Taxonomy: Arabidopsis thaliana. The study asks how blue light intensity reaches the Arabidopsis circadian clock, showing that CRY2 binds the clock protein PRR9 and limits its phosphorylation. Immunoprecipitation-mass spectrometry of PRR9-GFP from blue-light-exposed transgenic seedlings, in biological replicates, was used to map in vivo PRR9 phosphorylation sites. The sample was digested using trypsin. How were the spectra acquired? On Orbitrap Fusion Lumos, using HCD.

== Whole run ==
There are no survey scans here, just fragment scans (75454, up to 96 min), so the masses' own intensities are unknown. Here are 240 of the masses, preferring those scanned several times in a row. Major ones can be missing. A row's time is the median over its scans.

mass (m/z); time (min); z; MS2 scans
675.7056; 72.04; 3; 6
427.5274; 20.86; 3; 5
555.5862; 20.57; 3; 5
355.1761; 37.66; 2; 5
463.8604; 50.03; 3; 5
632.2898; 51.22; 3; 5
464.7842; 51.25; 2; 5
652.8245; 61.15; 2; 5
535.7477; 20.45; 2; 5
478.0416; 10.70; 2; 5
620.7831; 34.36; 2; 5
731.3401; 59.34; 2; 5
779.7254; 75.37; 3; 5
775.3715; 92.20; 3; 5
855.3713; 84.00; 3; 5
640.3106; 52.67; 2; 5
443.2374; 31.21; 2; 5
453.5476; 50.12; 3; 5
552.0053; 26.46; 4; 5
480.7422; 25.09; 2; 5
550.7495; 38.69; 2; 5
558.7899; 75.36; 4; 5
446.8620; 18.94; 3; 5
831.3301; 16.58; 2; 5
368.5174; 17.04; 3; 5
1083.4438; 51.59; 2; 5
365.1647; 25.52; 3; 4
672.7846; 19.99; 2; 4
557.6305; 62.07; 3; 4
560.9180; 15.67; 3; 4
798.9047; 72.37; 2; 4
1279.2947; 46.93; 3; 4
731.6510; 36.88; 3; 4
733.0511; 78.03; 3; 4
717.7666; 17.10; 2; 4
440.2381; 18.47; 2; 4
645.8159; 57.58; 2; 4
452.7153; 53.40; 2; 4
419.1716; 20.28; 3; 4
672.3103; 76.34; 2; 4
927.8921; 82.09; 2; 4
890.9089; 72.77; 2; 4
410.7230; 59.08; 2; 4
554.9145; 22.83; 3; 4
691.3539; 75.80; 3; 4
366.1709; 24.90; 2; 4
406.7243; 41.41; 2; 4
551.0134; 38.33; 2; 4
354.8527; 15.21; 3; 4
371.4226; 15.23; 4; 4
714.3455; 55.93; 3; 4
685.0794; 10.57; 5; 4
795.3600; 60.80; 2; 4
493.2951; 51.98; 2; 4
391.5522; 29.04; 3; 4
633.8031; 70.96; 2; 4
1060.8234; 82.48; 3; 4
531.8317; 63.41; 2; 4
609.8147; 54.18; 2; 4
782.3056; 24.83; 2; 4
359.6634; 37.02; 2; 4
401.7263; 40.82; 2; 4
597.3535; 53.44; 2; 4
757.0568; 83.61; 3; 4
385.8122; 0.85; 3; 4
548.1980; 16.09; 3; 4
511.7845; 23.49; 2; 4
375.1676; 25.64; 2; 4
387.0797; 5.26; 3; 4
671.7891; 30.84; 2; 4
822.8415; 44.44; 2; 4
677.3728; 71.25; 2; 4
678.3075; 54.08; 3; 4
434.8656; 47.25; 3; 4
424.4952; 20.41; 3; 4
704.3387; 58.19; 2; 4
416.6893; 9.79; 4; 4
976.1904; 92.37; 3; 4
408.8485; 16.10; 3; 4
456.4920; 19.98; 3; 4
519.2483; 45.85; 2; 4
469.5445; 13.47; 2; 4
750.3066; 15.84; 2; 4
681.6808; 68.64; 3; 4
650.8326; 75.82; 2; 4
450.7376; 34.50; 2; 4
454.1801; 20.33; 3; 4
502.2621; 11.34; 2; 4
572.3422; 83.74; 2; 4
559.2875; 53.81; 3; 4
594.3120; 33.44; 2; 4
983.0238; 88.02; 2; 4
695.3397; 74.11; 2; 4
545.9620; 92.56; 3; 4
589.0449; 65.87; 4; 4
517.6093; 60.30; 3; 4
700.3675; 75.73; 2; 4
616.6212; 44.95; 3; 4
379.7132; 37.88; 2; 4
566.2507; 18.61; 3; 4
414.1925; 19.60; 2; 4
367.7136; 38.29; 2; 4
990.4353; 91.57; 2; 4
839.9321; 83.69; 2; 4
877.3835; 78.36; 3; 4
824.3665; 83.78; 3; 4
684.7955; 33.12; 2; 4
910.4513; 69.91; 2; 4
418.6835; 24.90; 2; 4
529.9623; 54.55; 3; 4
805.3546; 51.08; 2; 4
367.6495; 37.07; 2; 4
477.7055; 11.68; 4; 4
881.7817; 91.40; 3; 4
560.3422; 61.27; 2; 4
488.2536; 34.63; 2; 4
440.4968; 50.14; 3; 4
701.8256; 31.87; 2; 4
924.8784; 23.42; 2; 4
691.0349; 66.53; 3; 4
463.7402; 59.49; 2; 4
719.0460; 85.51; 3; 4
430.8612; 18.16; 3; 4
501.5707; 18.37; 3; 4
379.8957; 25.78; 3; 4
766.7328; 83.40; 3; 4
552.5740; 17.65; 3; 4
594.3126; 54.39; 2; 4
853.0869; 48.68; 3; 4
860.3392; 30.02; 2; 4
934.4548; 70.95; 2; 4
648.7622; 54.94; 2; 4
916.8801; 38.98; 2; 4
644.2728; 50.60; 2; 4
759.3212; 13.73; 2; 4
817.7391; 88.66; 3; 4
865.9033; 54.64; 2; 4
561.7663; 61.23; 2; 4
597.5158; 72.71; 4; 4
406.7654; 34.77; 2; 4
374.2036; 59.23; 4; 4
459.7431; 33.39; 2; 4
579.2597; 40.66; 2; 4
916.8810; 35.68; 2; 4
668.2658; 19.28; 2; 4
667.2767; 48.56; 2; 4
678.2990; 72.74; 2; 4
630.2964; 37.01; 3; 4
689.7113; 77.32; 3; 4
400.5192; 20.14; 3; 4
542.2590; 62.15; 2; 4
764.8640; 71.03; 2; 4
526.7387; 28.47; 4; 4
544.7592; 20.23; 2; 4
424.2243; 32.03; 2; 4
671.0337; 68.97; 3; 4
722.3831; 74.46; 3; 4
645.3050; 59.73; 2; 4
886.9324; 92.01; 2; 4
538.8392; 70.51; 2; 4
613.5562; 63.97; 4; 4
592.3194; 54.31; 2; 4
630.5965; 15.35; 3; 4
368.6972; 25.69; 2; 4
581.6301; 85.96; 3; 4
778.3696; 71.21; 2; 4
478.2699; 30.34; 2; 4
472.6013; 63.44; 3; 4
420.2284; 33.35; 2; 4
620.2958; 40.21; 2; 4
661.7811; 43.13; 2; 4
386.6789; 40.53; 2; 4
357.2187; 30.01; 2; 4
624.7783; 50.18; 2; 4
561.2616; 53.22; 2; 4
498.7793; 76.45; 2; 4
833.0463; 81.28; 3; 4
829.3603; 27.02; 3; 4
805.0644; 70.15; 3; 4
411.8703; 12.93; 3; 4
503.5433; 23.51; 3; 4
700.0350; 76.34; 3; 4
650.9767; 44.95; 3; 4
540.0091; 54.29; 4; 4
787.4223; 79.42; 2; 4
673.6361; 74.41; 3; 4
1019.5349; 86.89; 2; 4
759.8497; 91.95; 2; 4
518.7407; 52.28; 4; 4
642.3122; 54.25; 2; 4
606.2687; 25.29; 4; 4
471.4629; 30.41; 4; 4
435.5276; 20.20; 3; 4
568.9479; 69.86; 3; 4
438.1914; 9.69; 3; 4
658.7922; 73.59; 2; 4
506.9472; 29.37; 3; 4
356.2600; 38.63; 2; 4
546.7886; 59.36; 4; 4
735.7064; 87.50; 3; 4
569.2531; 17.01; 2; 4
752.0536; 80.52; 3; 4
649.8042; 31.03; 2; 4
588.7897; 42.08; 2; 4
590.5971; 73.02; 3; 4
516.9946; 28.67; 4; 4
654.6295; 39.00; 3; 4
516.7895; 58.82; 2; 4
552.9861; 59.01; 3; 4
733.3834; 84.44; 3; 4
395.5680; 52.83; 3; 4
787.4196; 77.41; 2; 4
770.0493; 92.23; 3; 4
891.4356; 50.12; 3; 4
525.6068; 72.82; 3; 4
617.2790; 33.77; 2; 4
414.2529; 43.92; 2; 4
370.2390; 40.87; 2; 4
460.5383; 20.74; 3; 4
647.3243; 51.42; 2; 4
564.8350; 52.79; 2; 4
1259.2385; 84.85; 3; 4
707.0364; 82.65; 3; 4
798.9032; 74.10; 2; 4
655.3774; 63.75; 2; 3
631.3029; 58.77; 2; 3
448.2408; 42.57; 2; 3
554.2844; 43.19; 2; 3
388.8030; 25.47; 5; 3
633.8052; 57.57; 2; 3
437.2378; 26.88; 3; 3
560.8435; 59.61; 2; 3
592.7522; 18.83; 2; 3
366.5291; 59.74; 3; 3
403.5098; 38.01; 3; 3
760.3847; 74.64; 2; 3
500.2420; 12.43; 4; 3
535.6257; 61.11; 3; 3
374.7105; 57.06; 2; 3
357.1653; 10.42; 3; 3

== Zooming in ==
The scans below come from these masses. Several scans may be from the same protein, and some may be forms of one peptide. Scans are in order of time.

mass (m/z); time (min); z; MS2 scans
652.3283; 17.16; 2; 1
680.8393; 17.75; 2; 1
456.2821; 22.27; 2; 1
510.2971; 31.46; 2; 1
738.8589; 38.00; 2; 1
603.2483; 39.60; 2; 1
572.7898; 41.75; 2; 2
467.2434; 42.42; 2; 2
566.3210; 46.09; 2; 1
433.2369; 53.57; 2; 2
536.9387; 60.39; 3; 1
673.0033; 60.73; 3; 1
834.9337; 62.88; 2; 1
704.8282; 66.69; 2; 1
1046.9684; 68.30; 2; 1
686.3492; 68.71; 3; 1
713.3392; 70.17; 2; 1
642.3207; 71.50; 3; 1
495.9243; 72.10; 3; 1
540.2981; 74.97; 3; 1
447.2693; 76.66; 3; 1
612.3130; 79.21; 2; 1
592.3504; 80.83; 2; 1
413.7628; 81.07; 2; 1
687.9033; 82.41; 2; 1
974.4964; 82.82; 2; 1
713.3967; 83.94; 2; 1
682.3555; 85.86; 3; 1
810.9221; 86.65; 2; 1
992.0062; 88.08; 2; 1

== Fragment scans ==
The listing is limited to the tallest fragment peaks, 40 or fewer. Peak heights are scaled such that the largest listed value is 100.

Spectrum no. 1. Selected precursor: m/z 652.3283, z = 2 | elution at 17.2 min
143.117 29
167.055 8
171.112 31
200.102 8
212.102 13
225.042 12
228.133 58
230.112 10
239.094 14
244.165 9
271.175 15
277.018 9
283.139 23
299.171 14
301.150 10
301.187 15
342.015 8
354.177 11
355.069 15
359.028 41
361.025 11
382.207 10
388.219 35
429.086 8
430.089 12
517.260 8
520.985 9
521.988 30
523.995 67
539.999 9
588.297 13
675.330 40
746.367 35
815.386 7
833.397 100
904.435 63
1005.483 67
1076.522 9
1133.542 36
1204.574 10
Matched peaks: 244.165 is y(2)+ +PK, 301.187 is y(3)+ +G, 388.219 is y(4)+ +S, 517.260 is y(5)+ +E, 588.297 is y(6)+ +A, 675.330 is y(7)+ +S, 746.367 is y(8)+ +A, 833.397 is y(9)+ +S, 904.435 is y(10)+ +A, 1005.483 is y(11)+ +T, 1076.522 is y(12)+ +A, 1133.542 is y(13)+ +G, 1204.574 is y(14)+ +A, 171.112 is b(2)+ +VA, 228.133 is b(3)+ +G, 299.171 is b(4)+ +A, 815.386 is y(9)-H2O+, 382.207 is b(5)-H2O+, 143.117 is a(2)+, 271.175 is a(4)+, 200.102 is internal AGA, 212.102 is internal GAT-H2O, 230.112 is internal GAT, 301.150 is internal AGAT
Rank 1: VAGATASASAESGPK, very strong, 99%
Source protein: Uncharacterized protein At2g27730, mitochondrial (At2g27730, Q9ZUX4)

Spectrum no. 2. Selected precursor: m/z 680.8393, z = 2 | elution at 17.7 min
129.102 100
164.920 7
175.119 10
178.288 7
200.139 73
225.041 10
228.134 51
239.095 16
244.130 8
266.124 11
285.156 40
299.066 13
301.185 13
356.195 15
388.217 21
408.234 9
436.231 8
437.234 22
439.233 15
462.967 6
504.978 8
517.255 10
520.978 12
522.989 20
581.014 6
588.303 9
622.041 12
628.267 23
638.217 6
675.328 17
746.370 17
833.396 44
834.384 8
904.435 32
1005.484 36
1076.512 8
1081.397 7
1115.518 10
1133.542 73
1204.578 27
Compared with scan 1, this peptide measures about 57.02 Da heavier. Recurring here: scan 1's y(7)+, y(8)+, y(9)+, y(10)+, y(11)+, y(12)+, y(13)+ and y(14)+. Moved by the same mass: that scan's b(2)+ to 228.134, b(3)+ to 285.156, b(4)+ to 356.195.
Matched peaks: 301.185 is y(3)+ +GPK, 388.217 is y(4)+ +S, 517.255 is y(5)+ +E, 588.303 is y(6)+ +A, 675.328 is y(7)+ +S, 746.370 is y(8)+ +A, 833.396 is y(9)+ +S, 904.435 is y(10)+ +A, 1005.484 is y(11)+ +T, 1076.512 is y(12)+ +A, 1133.542 is y(13)+ +G, 1204.578 is y(14)+ +A, 228.134 is b(2)+ +[Carbamidomethyl]-VA, 285.156 is b(3)+ +G, 356.195 is b(4)+ +A, 1115.518 is y(13)-H2O+, 439.233 is b(5)-H2O+, 129.102 is a(1)+, 200.139 is a(2)+, 244.130 is internal ATA
Rank 1: [Carbamidomethyl]-VAGATASASAESGPK, moderate, 80%; else something unlisted, very weak, 20%
Source protein: Uncharacterized protein At2g27730, mitochondrial (At2g27730, Q9ZUX4), if the peptide is right

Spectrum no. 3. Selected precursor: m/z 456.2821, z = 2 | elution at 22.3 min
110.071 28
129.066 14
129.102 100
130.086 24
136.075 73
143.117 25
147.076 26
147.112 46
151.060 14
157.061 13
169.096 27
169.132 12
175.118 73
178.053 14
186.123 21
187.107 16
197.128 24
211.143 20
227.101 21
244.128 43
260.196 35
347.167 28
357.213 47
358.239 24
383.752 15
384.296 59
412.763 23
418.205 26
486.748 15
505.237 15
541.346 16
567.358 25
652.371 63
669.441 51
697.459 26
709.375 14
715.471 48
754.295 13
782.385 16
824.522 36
Matched peaks: no ion series assigned
Rank 1: no reliable match

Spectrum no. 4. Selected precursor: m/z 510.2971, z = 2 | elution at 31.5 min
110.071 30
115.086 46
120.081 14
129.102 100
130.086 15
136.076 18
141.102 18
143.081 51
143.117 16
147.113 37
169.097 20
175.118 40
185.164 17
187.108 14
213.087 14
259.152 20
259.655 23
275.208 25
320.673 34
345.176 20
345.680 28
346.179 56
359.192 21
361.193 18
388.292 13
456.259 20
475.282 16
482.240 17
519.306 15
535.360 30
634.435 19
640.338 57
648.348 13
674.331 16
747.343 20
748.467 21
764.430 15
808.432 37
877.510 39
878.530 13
Matched peaks: 147.113 is y(1)+ +K, 275.208 is y(2)+ +K, 388.292 is y(3)+ +I, 535.360 is y(4)+ +F, 634.435 is y(5)+ +V, 748.467 is y(6)+ +N, 877.510 is y(7)+ +E, 143.081 is b(2)+ +AA, 129.102 is y(1)-H2O+, 130.086 is y(1)-NH3+, 115.086 is a(2)+, 120.081 is imm F
Rank 1: AAENVFIKK, very strong, 99%
Source protein: Uncharacterized protein At2g27730, mitochondrial (At2g27730, Q9ZUX4)

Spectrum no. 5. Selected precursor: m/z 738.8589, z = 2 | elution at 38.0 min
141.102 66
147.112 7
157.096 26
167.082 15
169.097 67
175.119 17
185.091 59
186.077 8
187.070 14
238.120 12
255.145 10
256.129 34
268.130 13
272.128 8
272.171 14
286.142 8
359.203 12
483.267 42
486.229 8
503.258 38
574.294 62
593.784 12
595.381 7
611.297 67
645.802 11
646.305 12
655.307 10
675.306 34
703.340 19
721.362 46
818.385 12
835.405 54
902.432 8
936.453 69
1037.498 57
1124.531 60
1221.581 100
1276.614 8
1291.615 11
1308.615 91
Matched peaks: 175.119 is y(1)+ +R, 272.171 is y(2)+ +P, 359.203 is y(3)+ +S, 503.258 is y(5)+ +GS, 574.294 is y(6)+ +A, 721.362 is y(7)+ +F, 835.405 is y(8)+ +N, 936.453 is y(9)+ +T, 1037.498 is y(10)+ +T, 1124.531 is y(11)+ +S, 1221.581 is y(12)+ +P, 611.297 is y(12)++, 1308.615 is y(13)+ +S, 703.340 is y(14)++ +P, 169.097 is b(2)+ +AP, 256.129 is b(3)+ +S, 255.145 is y(2)-NH3+, 486.229 is y(5)-NH3+, 818.385 is y(8)-NH3+, 645.802 is y(13)-H2O++, 238.120 is b(3)-H2O+, 141.102 is a(2)+, 157.096 is internal PS-CO, 167.082 is internal PS-H2O, 185.091 is internal PS, 268.130 is internal PST-H2O, 286.142 is internal PST, 646.305 is y(13)-H2O++ iso1
Rank 1: APSPSTTNFAGSSPR, very strong, 99%
Source protein: Root phototropism protein 3 (RPT3, Q9FMF5)

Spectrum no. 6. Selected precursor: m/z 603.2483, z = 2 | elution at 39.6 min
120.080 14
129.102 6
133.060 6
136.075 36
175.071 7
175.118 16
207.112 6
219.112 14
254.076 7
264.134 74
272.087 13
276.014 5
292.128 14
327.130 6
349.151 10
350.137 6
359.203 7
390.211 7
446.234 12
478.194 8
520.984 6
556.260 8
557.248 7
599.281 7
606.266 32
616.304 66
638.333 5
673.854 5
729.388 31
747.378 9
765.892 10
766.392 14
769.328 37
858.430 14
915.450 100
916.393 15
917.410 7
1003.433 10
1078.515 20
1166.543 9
Matched peaks: 175.118 is y(1)+ +R, 359.203 is y(3)+ +PS, 446.234 is y(4)+ +S, 606.266 is y(5)+ +C[Carbamidomethyl], 769.328 is y(6)+ +Y, 916.393 is y(7)+ +F, 1003.433 is y(8)+ +S, 272.087 is b(3)-H2O+, 175.071 is a(2)+, 120.080 is imm F, 136.075 is imm Y
Rank 1: DSSFYC[Carbamidomethyl]SPSR, very strong, 99%
Source protein: Root phototropism protein 3 (RPT3, Q9FMF5)

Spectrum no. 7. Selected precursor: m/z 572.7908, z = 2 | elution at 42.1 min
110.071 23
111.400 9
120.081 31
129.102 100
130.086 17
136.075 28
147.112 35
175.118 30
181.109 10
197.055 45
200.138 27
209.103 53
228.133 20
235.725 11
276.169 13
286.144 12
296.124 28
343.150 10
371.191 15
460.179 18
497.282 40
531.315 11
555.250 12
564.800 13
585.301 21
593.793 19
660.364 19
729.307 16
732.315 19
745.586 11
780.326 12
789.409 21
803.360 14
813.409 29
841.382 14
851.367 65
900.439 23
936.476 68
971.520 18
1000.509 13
Matched peaks: 175.118 is y(1)+ +R, 660.364 is y(6)+, 789.409 is y(7)+ +E, 936.476 is y(8)+ +F, 209.103 is b(2)+ +AH, 343.150 is b(6)++, 181.109 is a(2)+, 110.071 is imm H, 120.081 is imm F
Rank 1: AHFEEALTAR, very strong, 99%
Source protein: ZFYVE26-like TPR repeats domain-containing protein (C24_LOCUS8816, A0A5S9X165)

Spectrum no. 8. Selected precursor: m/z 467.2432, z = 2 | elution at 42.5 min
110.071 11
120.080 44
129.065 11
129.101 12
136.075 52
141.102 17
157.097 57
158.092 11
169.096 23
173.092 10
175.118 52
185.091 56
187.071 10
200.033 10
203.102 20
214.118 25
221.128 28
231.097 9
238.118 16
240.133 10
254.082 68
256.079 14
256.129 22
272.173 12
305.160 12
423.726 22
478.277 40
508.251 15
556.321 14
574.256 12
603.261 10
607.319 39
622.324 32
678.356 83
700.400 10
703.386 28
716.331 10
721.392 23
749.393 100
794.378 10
Matched peaks: 175.118 is y(1)+ +R, 478.277 is y(4)+ +GVF, 607.319 is y(5)+ +E, 678.356 is y(6)+ +A, 749.393 is y(7)+ +A, 423.726 is y(8)++ +P, 185.091 is b(2)+ +SP, 256.129 is b(3)+ +A, 158.092 is y(1)-NH3+, 305.160 is y(2)-NH3+, 238.118 is b(3)-H2O+, 157.097 is a(2)+, 141.102 is internal PA-CO, 169.096 is internal PA, 187.071 is internal EG, 240.133 is internal PAA, 120.080 is imm F
Rank 1: SPAAEGVFR, very strong, 99%
Source protein: ADP-ribosyl cyclase/cyclic ADP-ribose hydrolase (B7U881)

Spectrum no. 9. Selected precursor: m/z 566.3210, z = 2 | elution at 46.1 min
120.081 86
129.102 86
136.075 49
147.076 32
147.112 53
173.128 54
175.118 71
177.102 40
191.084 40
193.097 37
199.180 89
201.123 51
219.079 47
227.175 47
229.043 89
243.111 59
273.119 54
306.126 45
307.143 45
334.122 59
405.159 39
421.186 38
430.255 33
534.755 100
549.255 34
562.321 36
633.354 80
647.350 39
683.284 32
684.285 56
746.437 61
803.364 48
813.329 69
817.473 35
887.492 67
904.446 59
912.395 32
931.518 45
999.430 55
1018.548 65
Matched peaks: 147.112 is y(1)+ +K, 562.321 is y(5)+, 633.354 is y(6)+ +A, 746.437 is y(7)+ +L, 817.473 is y(8)+ +A, 931.518 is y(9)+ +N, 1018.548 is y(10)+ +S, 201.123 is b(2)+ +IS, 129.102 is y(1)-H2O+, 173.128 is a(2)+, 273.119 is internal SNA
Rank 1: ISNALANTSLK, very strong, 99%
Source protein: Root phototropism protein 3 (RPT3, Q9FMF5)

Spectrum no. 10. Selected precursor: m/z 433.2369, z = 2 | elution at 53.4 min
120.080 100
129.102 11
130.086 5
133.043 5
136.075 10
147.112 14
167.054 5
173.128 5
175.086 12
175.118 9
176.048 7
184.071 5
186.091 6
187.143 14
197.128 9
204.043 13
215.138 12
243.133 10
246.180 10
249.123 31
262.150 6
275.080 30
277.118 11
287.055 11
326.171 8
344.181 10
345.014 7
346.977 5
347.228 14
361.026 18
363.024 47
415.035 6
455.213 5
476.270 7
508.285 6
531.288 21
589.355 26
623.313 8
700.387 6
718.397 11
Matched peaks: 147.112 is y(1)+ +K, 246.180 is y(2)+ +V, 347.228 is y(3)+ +T, 476.270 is y(4)+ +E, 589.355 is y(5)+ +L, 718.397 is y(6)+ +E, 277.118 is b(2)+ +FE, 129.102 is y(1)-H2O+, 130.086 is y(1)-NH3+, 700.387 is y(6)-H2O+, 249.123 is a(2)+, 215.138 is internal EL-CO, 243.133 is internal EL, 326.171 is internal LET-H2O, 344.181 is internal LET, 120.080 is imm F
Rank 1: FELETVK, very strong, 99%
Source protein: Root phototropism protein 3 (RPT3, Q9FMF5)

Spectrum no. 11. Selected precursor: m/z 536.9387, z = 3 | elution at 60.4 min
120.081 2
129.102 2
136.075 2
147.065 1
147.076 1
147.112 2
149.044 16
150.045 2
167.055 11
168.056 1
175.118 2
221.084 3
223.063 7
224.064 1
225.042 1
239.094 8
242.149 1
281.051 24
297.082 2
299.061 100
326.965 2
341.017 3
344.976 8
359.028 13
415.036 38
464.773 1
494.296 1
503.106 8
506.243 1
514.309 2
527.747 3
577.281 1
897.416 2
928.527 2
Matched peaks: 175.118 is y(1)+ +R, 514.309 is y(4)+ +PNK, 928.527 is y(8)+, 464.773 is y(8)++, 242.149 is b(2)+ +IQ, 120.081 is imm F, 136.075 is imm Y
Rank 1: IQYDC[Carbamidomethyl]PGFLPNKR as its M+1 isotope, weak, 45%; else something unlisted, weak, 55%
Source protein: Suppressor of RPS4-RLD 1 (SRFR1, F4JS25), if the peptide is right

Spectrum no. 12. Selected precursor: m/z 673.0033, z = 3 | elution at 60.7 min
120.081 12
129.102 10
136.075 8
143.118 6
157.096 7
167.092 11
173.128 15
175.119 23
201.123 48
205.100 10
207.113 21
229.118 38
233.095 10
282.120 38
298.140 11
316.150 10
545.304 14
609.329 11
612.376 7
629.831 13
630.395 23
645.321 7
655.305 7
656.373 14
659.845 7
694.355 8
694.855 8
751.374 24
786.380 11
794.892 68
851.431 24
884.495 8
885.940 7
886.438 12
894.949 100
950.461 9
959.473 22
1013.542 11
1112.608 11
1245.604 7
Matched peaks: 175.119 is y(1)+ +R, 545.304 is y(4)+ +ELQ, 629.831 is y(10)++, 694.355 is y(11)++ +E, 751.374 is y(12)++ +N, 794.892 is y(13)++ +S, 851.431 is y(14)++ +L, 894.949 is y(15)++ +S, 959.473 is y(16)++ +E, 229.118 is b(2)+ +VE, 316.150 is b(3)+ +S, 786.380 is y(13)-NH3++, 885.940 is y(15)-H2O++, 886.438 is y(15)-NH3++, 950.461 is y(16)-H2O++, 298.140 is b(3)-H2O+, 201.123 is a(2)+, 694.855 is y(11)++ iso1
Rank 1: VESLSNENQSLRDELQR, very strong, 99%
Source protein: G-box-binding factor 1 (GBF1, P42774)

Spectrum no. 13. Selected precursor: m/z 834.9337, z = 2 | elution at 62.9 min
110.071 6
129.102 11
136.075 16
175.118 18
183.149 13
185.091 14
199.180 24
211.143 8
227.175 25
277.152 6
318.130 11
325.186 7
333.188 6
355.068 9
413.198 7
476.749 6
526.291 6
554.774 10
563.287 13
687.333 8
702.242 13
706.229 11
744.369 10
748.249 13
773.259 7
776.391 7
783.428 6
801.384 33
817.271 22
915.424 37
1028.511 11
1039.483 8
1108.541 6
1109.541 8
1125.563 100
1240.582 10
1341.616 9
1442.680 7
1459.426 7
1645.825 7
Matched peaks: 175.118 is y(1)+ +R, 333.188 is y(3)+ +AS, 687.333 is y(7)+, 744.369 is y(8)+ +G, 801.384 is y(9)+ +G, 915.424 is y(10)+ +N, 1028.511 is y(11)+ +L, 1125.563 is y(12)+ +P, 563.287 is y(12)++, 1240.582 is y(13)+ +D, 1341.616 is y(14)+ +T, 1442.680 is y(15)+ +T, 227.175 is b(2)+ +LL, 1108.541 is y(12)-NH3+, 554.774 is y(12)-NH3++, 526.291 is b(5)-H2O+, 199.180 is a(2)+, 183.149 is internal PL-CO, 211.143 is internal PL, 318.130 is internal TTD, 325.186 is internal PLN, 1109.541 is y(12)-NH3+ iso1
Rank 1: LLTTDPLNGGGPAEASR, very strong, 99%
Source protein: ZFYVE26-like TPR repeats domain-containing protein (C24_LOCUS8816, A0A5S9X165)

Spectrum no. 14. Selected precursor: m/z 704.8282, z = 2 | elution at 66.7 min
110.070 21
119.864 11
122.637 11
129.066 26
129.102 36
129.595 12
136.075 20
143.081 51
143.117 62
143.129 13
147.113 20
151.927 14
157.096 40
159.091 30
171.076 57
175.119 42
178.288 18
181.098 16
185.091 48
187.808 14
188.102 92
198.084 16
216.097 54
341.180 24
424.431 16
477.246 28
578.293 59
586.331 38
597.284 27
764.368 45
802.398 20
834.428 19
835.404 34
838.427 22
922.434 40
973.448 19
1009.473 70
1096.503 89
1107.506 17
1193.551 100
Matched peaks: 147.113 is y(1)+ +K, 477.246 is y(4)+ +SGW, 578.293 is y(5)+ +T, 764.368 is y(6)+ +W, 835.404 is y(7)+ +A, 922.434 is y(8)+ +S, 1009.473 is y(9)+ +S, 1096.503 is y(10)+ +S, 1193.551 is y(11)+ +P, 597.284 is y(11)++, 216.097 is b(2)+ +NT, 129.102 is y(1)-H2O+, 198.084 is b(2)-H2O+, 188.102 is a(2)+, 157.096 is internal PS-CO, 185.091 is internal PS, 159.091 is imm W
Rank 1: NTPSSSAWTSGWK, very strong, 99%
Source protein: Root phototropism protein 3 (RPT3, Q9FMF5)

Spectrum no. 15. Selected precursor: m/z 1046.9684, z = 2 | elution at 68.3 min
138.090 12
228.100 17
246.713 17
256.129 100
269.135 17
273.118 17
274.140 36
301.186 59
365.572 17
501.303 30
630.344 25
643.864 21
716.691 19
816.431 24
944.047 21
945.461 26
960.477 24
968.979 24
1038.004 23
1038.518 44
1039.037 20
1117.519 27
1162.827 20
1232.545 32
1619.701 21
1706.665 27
Matched peaks: 301.186 is y(3)+ +GPK, 501.303 is y(5)+ +TV, 630.344 is y(6)+ +E, 816.431 is y(7)+ +W, 945.461 is y(8)+ +E, 1117.519 is y(10)+ +GD, 1232.545 is y(11)+ +D, 1619.701 is y(15)+, 274.140 is b(3)+ +SSV, 256.129 is b(3)-H2O+, 273.118 is internal SAN
Rank 1: SSVISSANDDGDEWETVGPK, strong, 90%
Source protein: Ubiquitin carboxyl-terminal hydrolase 24 (UBP24, Q9FPS3)

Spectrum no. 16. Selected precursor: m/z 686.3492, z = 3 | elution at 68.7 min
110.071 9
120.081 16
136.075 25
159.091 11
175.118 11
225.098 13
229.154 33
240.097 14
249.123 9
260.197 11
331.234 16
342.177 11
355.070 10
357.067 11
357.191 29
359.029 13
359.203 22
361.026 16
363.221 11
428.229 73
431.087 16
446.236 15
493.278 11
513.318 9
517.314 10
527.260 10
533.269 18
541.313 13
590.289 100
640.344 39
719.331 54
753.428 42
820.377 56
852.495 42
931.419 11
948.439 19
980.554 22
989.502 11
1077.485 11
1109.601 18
Matched peaks: 175.118 is y(1)+ +R, 359.203 is y(3)+ +PS, 446.236 is y(4)+ +S, 533.269 is y(5)+ +S, 590.289 is y(6)+ +G, 719.331 is y(7)+ +E, 820.377 is y(8)+ +T, 948.439 is y(9)+ +Q, 1077.485 is y(10)+ +E, 493.278 is b(4)+, 640.344 is b(5)+ +F, 753.428 is b(6)+ +L, 852.495 is b(7)+ +V, 980.554 is b(8)+ +Q, 1109.601 is b(9)+ +E, 342.177 is y(3)-NH3+, 428.229 is y(4)-H2O+, 931.419 is y(9)-NH3+, 527.260 is internal LEHF, 110.071 is imm H, 120.081 is imm F
Rank 1: LLEHFLVQEQTEGSSPSR, very strong, 99%
Source protein: Root phototropism protein 3 (RPT3, Q9FMF5)

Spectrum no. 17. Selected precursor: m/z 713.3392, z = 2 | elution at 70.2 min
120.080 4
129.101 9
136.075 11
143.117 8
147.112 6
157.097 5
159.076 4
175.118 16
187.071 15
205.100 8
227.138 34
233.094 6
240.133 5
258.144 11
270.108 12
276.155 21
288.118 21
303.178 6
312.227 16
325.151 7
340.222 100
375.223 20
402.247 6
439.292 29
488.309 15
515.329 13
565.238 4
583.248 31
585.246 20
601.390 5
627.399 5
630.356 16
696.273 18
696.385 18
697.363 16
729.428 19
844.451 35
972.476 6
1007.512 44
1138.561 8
Matched peaks: 175.118 is y(1)+ +R, 303.178 is y(2)+ +Q, 402.247 is y(3)+ +V, 515.329 is y(4)+ +L, 630.356 is y(5)+ +D, 729.428 is y(6)+ +V, 844.451 is y(7)+ +D, 1007.512 is y(8)+ +Y, 1138.561 is y(9)+ +M, 187.071 is b(2)+ +GE, 288.118 is b(3)+ +T, 270.108 is b(3)-H2O+, 159.076 is a(2)+, 136.075 is imm Y
Rank 1: GETMYDVDLVQR, very strong, 99%
Source protein: Root phototropism protein 3 (RPT3, Q9FMF5)

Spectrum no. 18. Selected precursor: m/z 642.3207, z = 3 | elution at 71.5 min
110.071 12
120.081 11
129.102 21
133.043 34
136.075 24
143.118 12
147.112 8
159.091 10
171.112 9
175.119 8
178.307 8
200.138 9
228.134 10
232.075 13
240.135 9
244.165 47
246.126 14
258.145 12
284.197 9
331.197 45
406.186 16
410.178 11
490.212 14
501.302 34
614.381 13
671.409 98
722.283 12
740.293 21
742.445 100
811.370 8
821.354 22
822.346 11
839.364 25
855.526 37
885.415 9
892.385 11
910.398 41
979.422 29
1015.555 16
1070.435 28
Matched peaks: 147.112 is y(1)+ +K, 244.165 is y(2)+ +P, 331.197 is y(3)+ +S, 501.302 is y(5)+ +GI, 614.381 is y(6)+ +L, 671.409 is y(7)+ +G, 742.445 is y(8)+ +A, 855.526 is y(9)+ +L, 1015.555 is y(10)+ +C[Carbamidomethyl], 410.178 is b(4)+, 740.293 is b(7)+ +QDS, 839.364 is b(8)+ +V, 910.398 is b(9)+ +A, 1070.435 is b(10)+ +C[Carbamidomethyl], 129.102 is y(1)-H2O+, 722.283 is b(7)-H2O+, 821.354 is b(8)-H2O+, 822.346 is b(8)-NH3+, 892.385 is b(9)-H2O+, 811.370 is a(8)+, 143.118 is internal VA-CO, 171.112 is internal VA, 228.134 is internal GLG, 232.075 is internal AC[Carbamidomethyl], 240.135 is internal SVA-H2O, 258.145 is internal SVA, 284.197 is internal LGI, 110.071 is imm H, 133.043 is imm C(cam)
Rank 1: TNGHQDSVAC[Carbamidomethyl]LAGLGISPK, very strong, 99%
Source protein: Root phototropism protein 3 (RPT3, Q9FMF5)

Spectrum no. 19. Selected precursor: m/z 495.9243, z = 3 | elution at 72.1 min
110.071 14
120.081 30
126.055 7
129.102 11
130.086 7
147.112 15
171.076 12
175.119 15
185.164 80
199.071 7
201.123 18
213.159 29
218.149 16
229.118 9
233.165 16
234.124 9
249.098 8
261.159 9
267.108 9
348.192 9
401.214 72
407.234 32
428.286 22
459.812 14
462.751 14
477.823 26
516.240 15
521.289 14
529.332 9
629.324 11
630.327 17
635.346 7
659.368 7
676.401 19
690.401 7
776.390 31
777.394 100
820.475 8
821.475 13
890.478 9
Matched peaks: 147.112 is y(1)+ +K, 218.149 is y(2)+ +A, 428.286 is y(4)+ +PL, 529.332 is y(5)+ +T, 676.401 is y(6)+ +F, 407.234 is y(7)++ +H, 521.289 is y(9)++ +VE, 635.346 is y(11)++ +DL, 129.102 is y(1)-H2O+, 130.086 is y(1)-NH3+, 201.123 is y(2)-NH3+, 462.751 is y(8)-H2O++, 199.071 is b(2)-H2O+, 110.071 is imm H, 120.081 is imm F
Rank 1: ESDLVEHFTPLAK, very strong, 99%
Source protein: Serine/threonine-protein phosphatase 2A 65 kDa regulatory subunit A gamma isoform (PP2AA3, Q38951)

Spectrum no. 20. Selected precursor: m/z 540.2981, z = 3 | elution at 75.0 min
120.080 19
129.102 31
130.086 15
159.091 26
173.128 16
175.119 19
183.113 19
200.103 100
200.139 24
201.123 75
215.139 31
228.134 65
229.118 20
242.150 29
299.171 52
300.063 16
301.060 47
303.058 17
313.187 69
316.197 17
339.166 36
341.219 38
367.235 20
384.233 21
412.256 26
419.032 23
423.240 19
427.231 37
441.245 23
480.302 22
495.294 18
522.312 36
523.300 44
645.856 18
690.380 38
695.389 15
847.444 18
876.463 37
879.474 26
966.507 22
Matched peaks: 645.856 is y(10)++, 695.389 is y(11)++ +V, 229.118 is b(2)+ +DL, 129.102 is y(1)-H2O+, 130.086 is y(1)-NH3+, 201.123 is a(2)+, 120.080 is imm F, 159.091 is imm W
Rank 1: DLVDKWSRPIFNK as its M+1 isotope, weak, 50%; else something unlisted, weak, 50%
Source protein: Protein IWS1 homolog 1 (IWS1, F4ICK8), if the peptide is right

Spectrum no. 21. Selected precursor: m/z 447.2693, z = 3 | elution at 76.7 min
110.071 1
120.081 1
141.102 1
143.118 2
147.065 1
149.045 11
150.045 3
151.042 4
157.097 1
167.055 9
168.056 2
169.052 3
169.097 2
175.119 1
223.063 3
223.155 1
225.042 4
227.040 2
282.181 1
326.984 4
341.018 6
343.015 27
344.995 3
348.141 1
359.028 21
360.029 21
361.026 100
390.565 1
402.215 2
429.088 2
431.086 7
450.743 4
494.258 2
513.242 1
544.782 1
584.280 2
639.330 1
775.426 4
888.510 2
Matched peaks: 175.119 is y(1)+ +R, 775.426 is y(6)+, 888.510 is y(7)+ +I, 390.565 is y(10)+++ +PAL, 143.118 is a(2)+
Rank 1: VAPALITELEKR, strong, 90%
Source protein: Root phototropism protein 3 (RPT3, Q9FMF5)

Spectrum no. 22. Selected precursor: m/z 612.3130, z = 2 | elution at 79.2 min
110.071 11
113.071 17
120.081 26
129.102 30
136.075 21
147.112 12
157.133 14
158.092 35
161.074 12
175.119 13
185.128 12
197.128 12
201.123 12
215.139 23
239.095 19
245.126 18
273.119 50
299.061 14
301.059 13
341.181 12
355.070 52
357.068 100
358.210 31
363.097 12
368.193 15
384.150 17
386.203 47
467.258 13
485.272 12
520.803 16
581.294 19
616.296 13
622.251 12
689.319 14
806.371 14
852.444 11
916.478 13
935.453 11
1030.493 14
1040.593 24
Matched peaks: 147.112 is y(1)+ +K, 581.294 is y(5)+, 852.444 is y(8)+ +SAI, 129.102 is y(1)-H2O+, 215.139 is a(2)+, 120.081 is imm F
Rank 1: ELESAIADFTK, strong, 90%
Source protein: Suppressor of RPS4-RLD 1 (SRFR1, F4JS25)

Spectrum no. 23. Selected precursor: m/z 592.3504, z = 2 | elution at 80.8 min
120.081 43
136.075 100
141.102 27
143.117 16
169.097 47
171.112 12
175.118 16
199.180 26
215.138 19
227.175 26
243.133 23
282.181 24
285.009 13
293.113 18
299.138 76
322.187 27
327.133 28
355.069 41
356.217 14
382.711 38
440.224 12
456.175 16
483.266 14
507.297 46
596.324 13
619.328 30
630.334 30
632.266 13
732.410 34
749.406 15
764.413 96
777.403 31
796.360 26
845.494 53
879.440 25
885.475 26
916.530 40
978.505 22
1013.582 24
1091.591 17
Matched peaks: 619.328 is y(5)+, 732.410 is y(6)+ +I, 845.494 is y(7)+ +L, 916.530 is y(8)+ +A, 1013.582 is y(9)+ +P, 507.297 is y(9)++, 171.112 is b(2)+ +VA, 143.117 is a(2)+, 282.181 is internal PAL
Rank 1: VAPALITELEK, very strong, 99%
Source protein: Root phototropism protein 3 (RPT3, Q9FMF5)
Probably mixed in: YYEIILVDPAHNAVR/3 at m/z 591.65, with 175.118 is y(1)+, 327.133 is b(2)+, 456.175 is b(3)+, 596.324 is y(5)+, 764.413 is y(7)+, 879.440 is y(8)+, 978.505 is y(9)+, 1091.591 is y(10)+

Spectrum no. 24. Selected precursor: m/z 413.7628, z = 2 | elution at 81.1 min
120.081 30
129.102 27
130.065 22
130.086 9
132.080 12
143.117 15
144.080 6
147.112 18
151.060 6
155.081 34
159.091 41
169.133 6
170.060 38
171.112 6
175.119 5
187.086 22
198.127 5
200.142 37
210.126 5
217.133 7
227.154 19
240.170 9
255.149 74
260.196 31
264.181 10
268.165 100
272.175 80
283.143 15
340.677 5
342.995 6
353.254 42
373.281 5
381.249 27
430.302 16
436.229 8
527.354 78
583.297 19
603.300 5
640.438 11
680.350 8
Matched peaks: 147.112 is y(1)+ +K, 260.196 is y(2)+ +I, 373.281 is y(3)+ +L, 430.302 is y(4)+ +G, 527.354 is y(5)+ +P, 264.181 is y(5)++, 640.438 is y(6)+ +L, 129.102 is y(1)-H2O+, 130.086 is y(1)-NH3+, 436.229 is b(4)-H2O+, 272.175 is a(2)+, 268.165 is internal LPG, 381.249 is internal LPGL, 159.091 is imm W
Rank 1: WLPGLIK, very strong, 99%
Source protein: Root phototropism protein 3 (RPT3, Q9FMF5)

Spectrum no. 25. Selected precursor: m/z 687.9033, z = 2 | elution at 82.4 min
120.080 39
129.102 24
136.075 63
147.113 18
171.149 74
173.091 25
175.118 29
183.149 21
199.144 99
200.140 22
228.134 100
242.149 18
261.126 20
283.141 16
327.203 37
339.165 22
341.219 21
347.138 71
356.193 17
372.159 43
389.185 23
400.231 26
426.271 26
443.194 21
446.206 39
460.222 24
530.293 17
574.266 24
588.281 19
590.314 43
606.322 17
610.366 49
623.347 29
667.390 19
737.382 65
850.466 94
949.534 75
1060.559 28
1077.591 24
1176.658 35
Matched peaks: 147.113 is y(1)+ +K, 590.314 is y(5)+, 737.382 is y(6)+ +F, 850.466 is y(7)+ +L, 949.534 is y(8)+ +V, 1077.591 is y(9)+ +Q, 1176.658 is y(10)+ +V, 199.144 is b(2)+ +VV, 426.271 is b(4)+ +VQ, 129.102 is y(1)-H2O+, 1060.559 is y(9)-NH3+, 530.293 is y(9)-H2O++, 171.149 is a(2)+, 200.140 is internal VQ-CO, 228.134 is internal VQ, 327.203 is internal VVQ, 341.219 is internal QVL, 120.080 is imm F
Rank 1: VVVQVLFSEQVK, very strong, 99%
Source protein: Root phototropism protein 3 (RPT3, Q9FMF5)

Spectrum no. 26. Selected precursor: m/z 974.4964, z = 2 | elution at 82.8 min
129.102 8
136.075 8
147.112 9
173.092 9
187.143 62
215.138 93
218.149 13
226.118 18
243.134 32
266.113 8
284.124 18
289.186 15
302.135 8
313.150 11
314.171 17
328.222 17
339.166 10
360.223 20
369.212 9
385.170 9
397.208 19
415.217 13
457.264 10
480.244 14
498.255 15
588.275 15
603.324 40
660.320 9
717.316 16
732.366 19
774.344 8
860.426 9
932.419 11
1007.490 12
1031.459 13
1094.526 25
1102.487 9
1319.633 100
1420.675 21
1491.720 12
Matched peaks: 147.112 is y(1)+ +K, 218.149 is y(2)+ +A, 289.186 is y(3)+ +A, 360.223 is y(4)+ +A, 603.324 is y(6)+ +GW, 732.366 is y(7)+ +E, 860.426 is y(8)+ +Q, 1007.490 is y(9)+ +F, 1094.526 is y(10)+ +S, 1319.633 is y(12)+ +PQ, 660.320 is y(12)++, 1420.675 is y(13)+ +T, 1491.720 is y(14)+ +A, 215.138 is b(2)+ +TL, 328.222 is b(3)+ +I, 457.264 is b(4)+ +E, 129.102 is y(1)-H2O+, 187.143 is a(2)+, 173.092 is internal AT, 226.118 is internal PQ, 243.134 is internal IE, 284.124 is internal EAT-H2O, 302.135 is internal EAT, 313.150 is internal PQS, 314.171 is internal IEA, 415.217 is internal IEAT, 588.275 is internal PQSFQ, 717.316 is internal PQSFQE
Rank 1: TLIEATPQSFQEGWAAAK, very strong, 99%
Source protein: Root phototropism protein 3 (RPT3, Q9FMF5)

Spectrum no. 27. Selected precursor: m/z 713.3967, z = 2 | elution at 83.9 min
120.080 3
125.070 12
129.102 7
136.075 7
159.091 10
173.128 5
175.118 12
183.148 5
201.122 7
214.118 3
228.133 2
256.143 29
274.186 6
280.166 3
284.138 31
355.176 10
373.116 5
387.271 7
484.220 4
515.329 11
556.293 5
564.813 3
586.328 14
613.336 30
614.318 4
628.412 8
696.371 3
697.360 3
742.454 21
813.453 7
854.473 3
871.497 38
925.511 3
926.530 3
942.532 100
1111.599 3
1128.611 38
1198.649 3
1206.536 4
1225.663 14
Matched peaks: 175.118 is y(1)+ +R, 274.186 is y(2)+ +V, 387.271 is y(3)+ +I, 515.329 is y(4)+ +Q, 628.412 is y(5)+ +L, 742.454 is y(6)+ +N, 871.497 is y(7)+ +E, 942.532 is y(8)+ +A, 1128.611 is y(9)+ +W, 564.813 is y(9)++, 1225.663 is y(10)+ +P, 613.336 is y(10)++, 201.122 is b(2)+ +LS, 854.473 is y(7)-NH3+, 925.511 is y(8)-NH3+, 556.293 is y(9)-NH3++, 280.166 is b(3)-H2O+, 173.128 is a(2)+, 228.133 is internal NL, 256.143 is internal PW-CO, 284.138 is internal PW, 355.176 is internal PWA, 484.220 is internal PWAE, 159.091 is imm W
Rank 1: LSPWAENLQIVR, very strong, 99%
Source protein: Root phototropism protein 3 (RPT3, Q9FMF5) (or a close relative)

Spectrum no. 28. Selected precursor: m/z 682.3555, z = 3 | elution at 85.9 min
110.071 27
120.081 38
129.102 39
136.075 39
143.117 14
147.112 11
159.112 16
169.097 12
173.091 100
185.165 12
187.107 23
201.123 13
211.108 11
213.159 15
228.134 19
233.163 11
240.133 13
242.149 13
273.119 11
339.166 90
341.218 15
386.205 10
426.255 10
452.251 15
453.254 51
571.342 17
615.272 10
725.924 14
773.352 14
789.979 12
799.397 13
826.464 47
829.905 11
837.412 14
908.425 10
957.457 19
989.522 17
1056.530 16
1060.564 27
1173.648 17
Matched peaks: 147.112 is y(1)+ +K, 571.342 is y(5)+, 826.464 is y(8)+ +PSA, 989.522 is y(9)+ +Y, 1060.564 is y(10)+ +A, 1173.648 is y(11)+ +I, 187.107 is b(2)+ +VS, 1056.530 is b(10)+, 129.102 is y(1)-H2O+, 169.097 is b(2)-H2O+, 240.133 is b(3)-H2O+, 159.112 is a(2)+, 110.071 is imm H, 120.081 is imm F, 136.075 is imm Y
Rank 1: VSAC[Carbamidomethyl]GIFHIAYPSAPDVLK, strong, 90%
Source protein: Serine/threonine-protein phosphatase 2A 65 kDa regulatory subunit A gamma isoform (PP2AA3, Q38951)

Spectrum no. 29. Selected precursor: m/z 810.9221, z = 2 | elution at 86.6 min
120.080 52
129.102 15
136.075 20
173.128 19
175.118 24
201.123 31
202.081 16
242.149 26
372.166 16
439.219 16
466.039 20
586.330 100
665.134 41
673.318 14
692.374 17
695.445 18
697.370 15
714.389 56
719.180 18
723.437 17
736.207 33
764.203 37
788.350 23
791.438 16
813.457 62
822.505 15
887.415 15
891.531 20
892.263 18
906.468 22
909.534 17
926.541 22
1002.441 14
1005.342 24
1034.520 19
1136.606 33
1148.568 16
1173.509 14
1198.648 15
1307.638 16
Matched peaks: 175.118 is y(1)+ +R, 692.374 is y(6)+, 791.438 is y(7)+ +V, 906.468 is y(8)+ +D, 1034.520 is y(9)+ +Q, 1307.638 is y(11)+ +SW, 201.123 is b(2)+ +SI, 697.370 is b(6)-H2O+, 173.128 is a(2)+, 136.075 is imm Y
Rank 1: SILSWQDVYSPAVR, very strong, 99%
Source protein: Suppressor of RPS4-RLD 1 (SRFR1, F4JS25)

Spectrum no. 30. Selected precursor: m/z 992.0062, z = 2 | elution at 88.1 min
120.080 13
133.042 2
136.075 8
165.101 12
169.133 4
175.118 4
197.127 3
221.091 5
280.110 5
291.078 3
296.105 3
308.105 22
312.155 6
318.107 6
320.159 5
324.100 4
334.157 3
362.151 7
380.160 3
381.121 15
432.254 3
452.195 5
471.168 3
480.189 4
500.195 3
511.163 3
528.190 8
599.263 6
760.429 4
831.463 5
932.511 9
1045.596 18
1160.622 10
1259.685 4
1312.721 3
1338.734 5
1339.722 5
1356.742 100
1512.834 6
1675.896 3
Matched peaks: 175.118 is y(1)+ +R, 432.254 is y(4)+ +SGL, 760.429 is y(7)+ +TNI, 831.463 is y(8)+ +A, 932.511 is y(9)+ +T, 1045.596 is y(10)+ +L, 1160.622 is y(11)+ +D, 1259.685 is y(12)+ +V, 1356.742 is y(13)+ +P, 1512.834 is y(15)+ +GV, 1675.896 is y(16)+ +Y, 308.105 is b(2)+ +FC[Carbamidomethyl], 471.168 is b(3)+ +Y, 528.190 is b(4)+ +G, 1338.734 is y(13)-H2O+, 1339.722 is y(13)-NH3+, 280.110 is a(2)+, 500.195 is a(4)+, 169.133 is internal VP-CO, 197.127 is internal VP, 221.091 is internal YG, 296.105 is internal C[Carbamidomethyl]Y-CO, 312.155 is internal PVD, 320.159 is internal YGV, 324.100 is internal C[Carbamidomethyl]Y, 381.121 is internal C[Carbamidomethyl]YG, 480.189 is internal C[Carbamidomethyl]YGV, 120.080 is imm F, 133.042 is imm C(cam), 136.075 is imm Y
Rank 1: FC[Carbamidomethyl]YGVPVDLTATNISGLR, very strong, 99%
Source protein: Root phototropism protein 3 (RPT3, Q9FMF5)

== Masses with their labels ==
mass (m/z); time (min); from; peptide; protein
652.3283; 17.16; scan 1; VAGATASASAESGPK; At2g27730
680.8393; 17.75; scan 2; [Carbamidomethyl]-VAGATASASAESGPK (uncertain); At2g27730, if the peptide is right
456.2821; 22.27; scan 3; not assigned; -
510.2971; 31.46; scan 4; AAENVFIKK; At2g27730
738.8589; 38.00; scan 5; APSPSTTNFAGSSPR; RPT3
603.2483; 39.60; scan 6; DSSFYC[Carbamidomethyl]SPSR; RPT3
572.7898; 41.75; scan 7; AHFEEALTAR; ZFYVE26-like TPR repeats domain-containing protein (A0A5S9X165)
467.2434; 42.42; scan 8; SPAAEGVFR; ADP-ribosyl cyclase/cyclic ADP-ribose hydrolase (B7U881)
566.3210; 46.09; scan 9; ISNALANTSLK; RPT3
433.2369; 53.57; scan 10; FELETVK; RPT3
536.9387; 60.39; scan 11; IQYDC[Carbamidomethyl]PGFLPNKR as its M+1 isotope (only a guess); SRFR1, if the peptide is right
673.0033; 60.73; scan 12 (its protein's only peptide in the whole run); VESLSNENQSLRDELQR; GBF1 (rests on one peptide)
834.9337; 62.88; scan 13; LLTTDPLNGGGPAEASR; ZFYVE26-like TPR repeats domain-containing protein (A0A5S9X165)
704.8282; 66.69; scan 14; NTPSSSAWTSGWK; RPT3
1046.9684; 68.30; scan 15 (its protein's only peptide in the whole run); SSVISSANDDGDEWETVGPK; UBP24 (rests on one peptide)
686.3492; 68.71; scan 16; LLEHFLVQEQTEGSSPSR; RPT3
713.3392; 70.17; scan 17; GETMYDVDLVQR; RPT3
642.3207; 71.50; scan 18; TNGHQDSVAC[Carbamidomethyl]LAGLGISPK; RPT3
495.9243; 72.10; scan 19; ESDLVEHFTPLAK; PP2AA3
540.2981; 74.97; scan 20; DLVDKWSRPIFNK as its M+1 isotope (uncertain); IWS1, if the peptide is right
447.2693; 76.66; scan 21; VAPALITELEKR; RPT3
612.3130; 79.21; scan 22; ELESAIADFTK; SRFR1
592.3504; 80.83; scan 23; VAPALITELEK; RPT3
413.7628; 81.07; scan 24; WLPGLIK; RPT3
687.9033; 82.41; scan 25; VVVQVLFSEQVK; RPT3
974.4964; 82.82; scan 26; TLIEATPQSFQEGWAAAK; RPT3
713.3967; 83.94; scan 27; LSPWAENLQIVR; RPT3 (or a close relative)
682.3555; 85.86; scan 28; VSAC[Carbamidomethyl]GIFHIAYPSAPDVLK; PP2AA3
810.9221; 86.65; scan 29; SILSWQDVYSPAVR; SRFR1
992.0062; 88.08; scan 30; FC[Carbamidomethyl]YGVPVDLTATNISGLR; RPT3

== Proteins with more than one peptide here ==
- Scans 1 and 4: 2 peptides of Uncharacterized protein At2g27730, mitochondrial (At2g27730, Q9ZUX4). These scans cover residues 26-34 and 61-75 of its 113 residues. Scan 2 may belong here too.
- Scans 5, 6, 9, 10, 14, 16, 17, 18, 21, 23, 24, 25, 26, 27 and 30: 15 peptides of Root phototropism protein 3 (RPT3, Q9FMF5). These scans cover residues 112-129, 175-186, 211-225, 231-240, 292-298, 353-371, 408-419, 441-470, 594-616, 637-654, 662-668 and 693-705 of its 746 residues. 1 of the peptides could also come from a close relative.
- Scans 7 and 13: 2 peptides of ZFYVE26-like TPR repeats domain-containing protein (C24_LOCUS8816, A0A5S9X165). These scans cover residues 1524-1540 and 2261-2270 of its 2487 residues.
- Scans 19 and 28: 2 peptides of Serine/threonine-protein phosphatase 2A 65 kDa regulatory subunit A gamma isoform (PP2AA3, Q38951). These scans cover residues 119-131 and 143-161 of its 587 residues.
- Scans 22 and 29: 2 peptides of Suppressor of RPS4-RLD 1 (SRFR1, F4JS25). These scans cover residues 346-356 and 756-769 of its 1052 residues. Scan 11 may belong here too.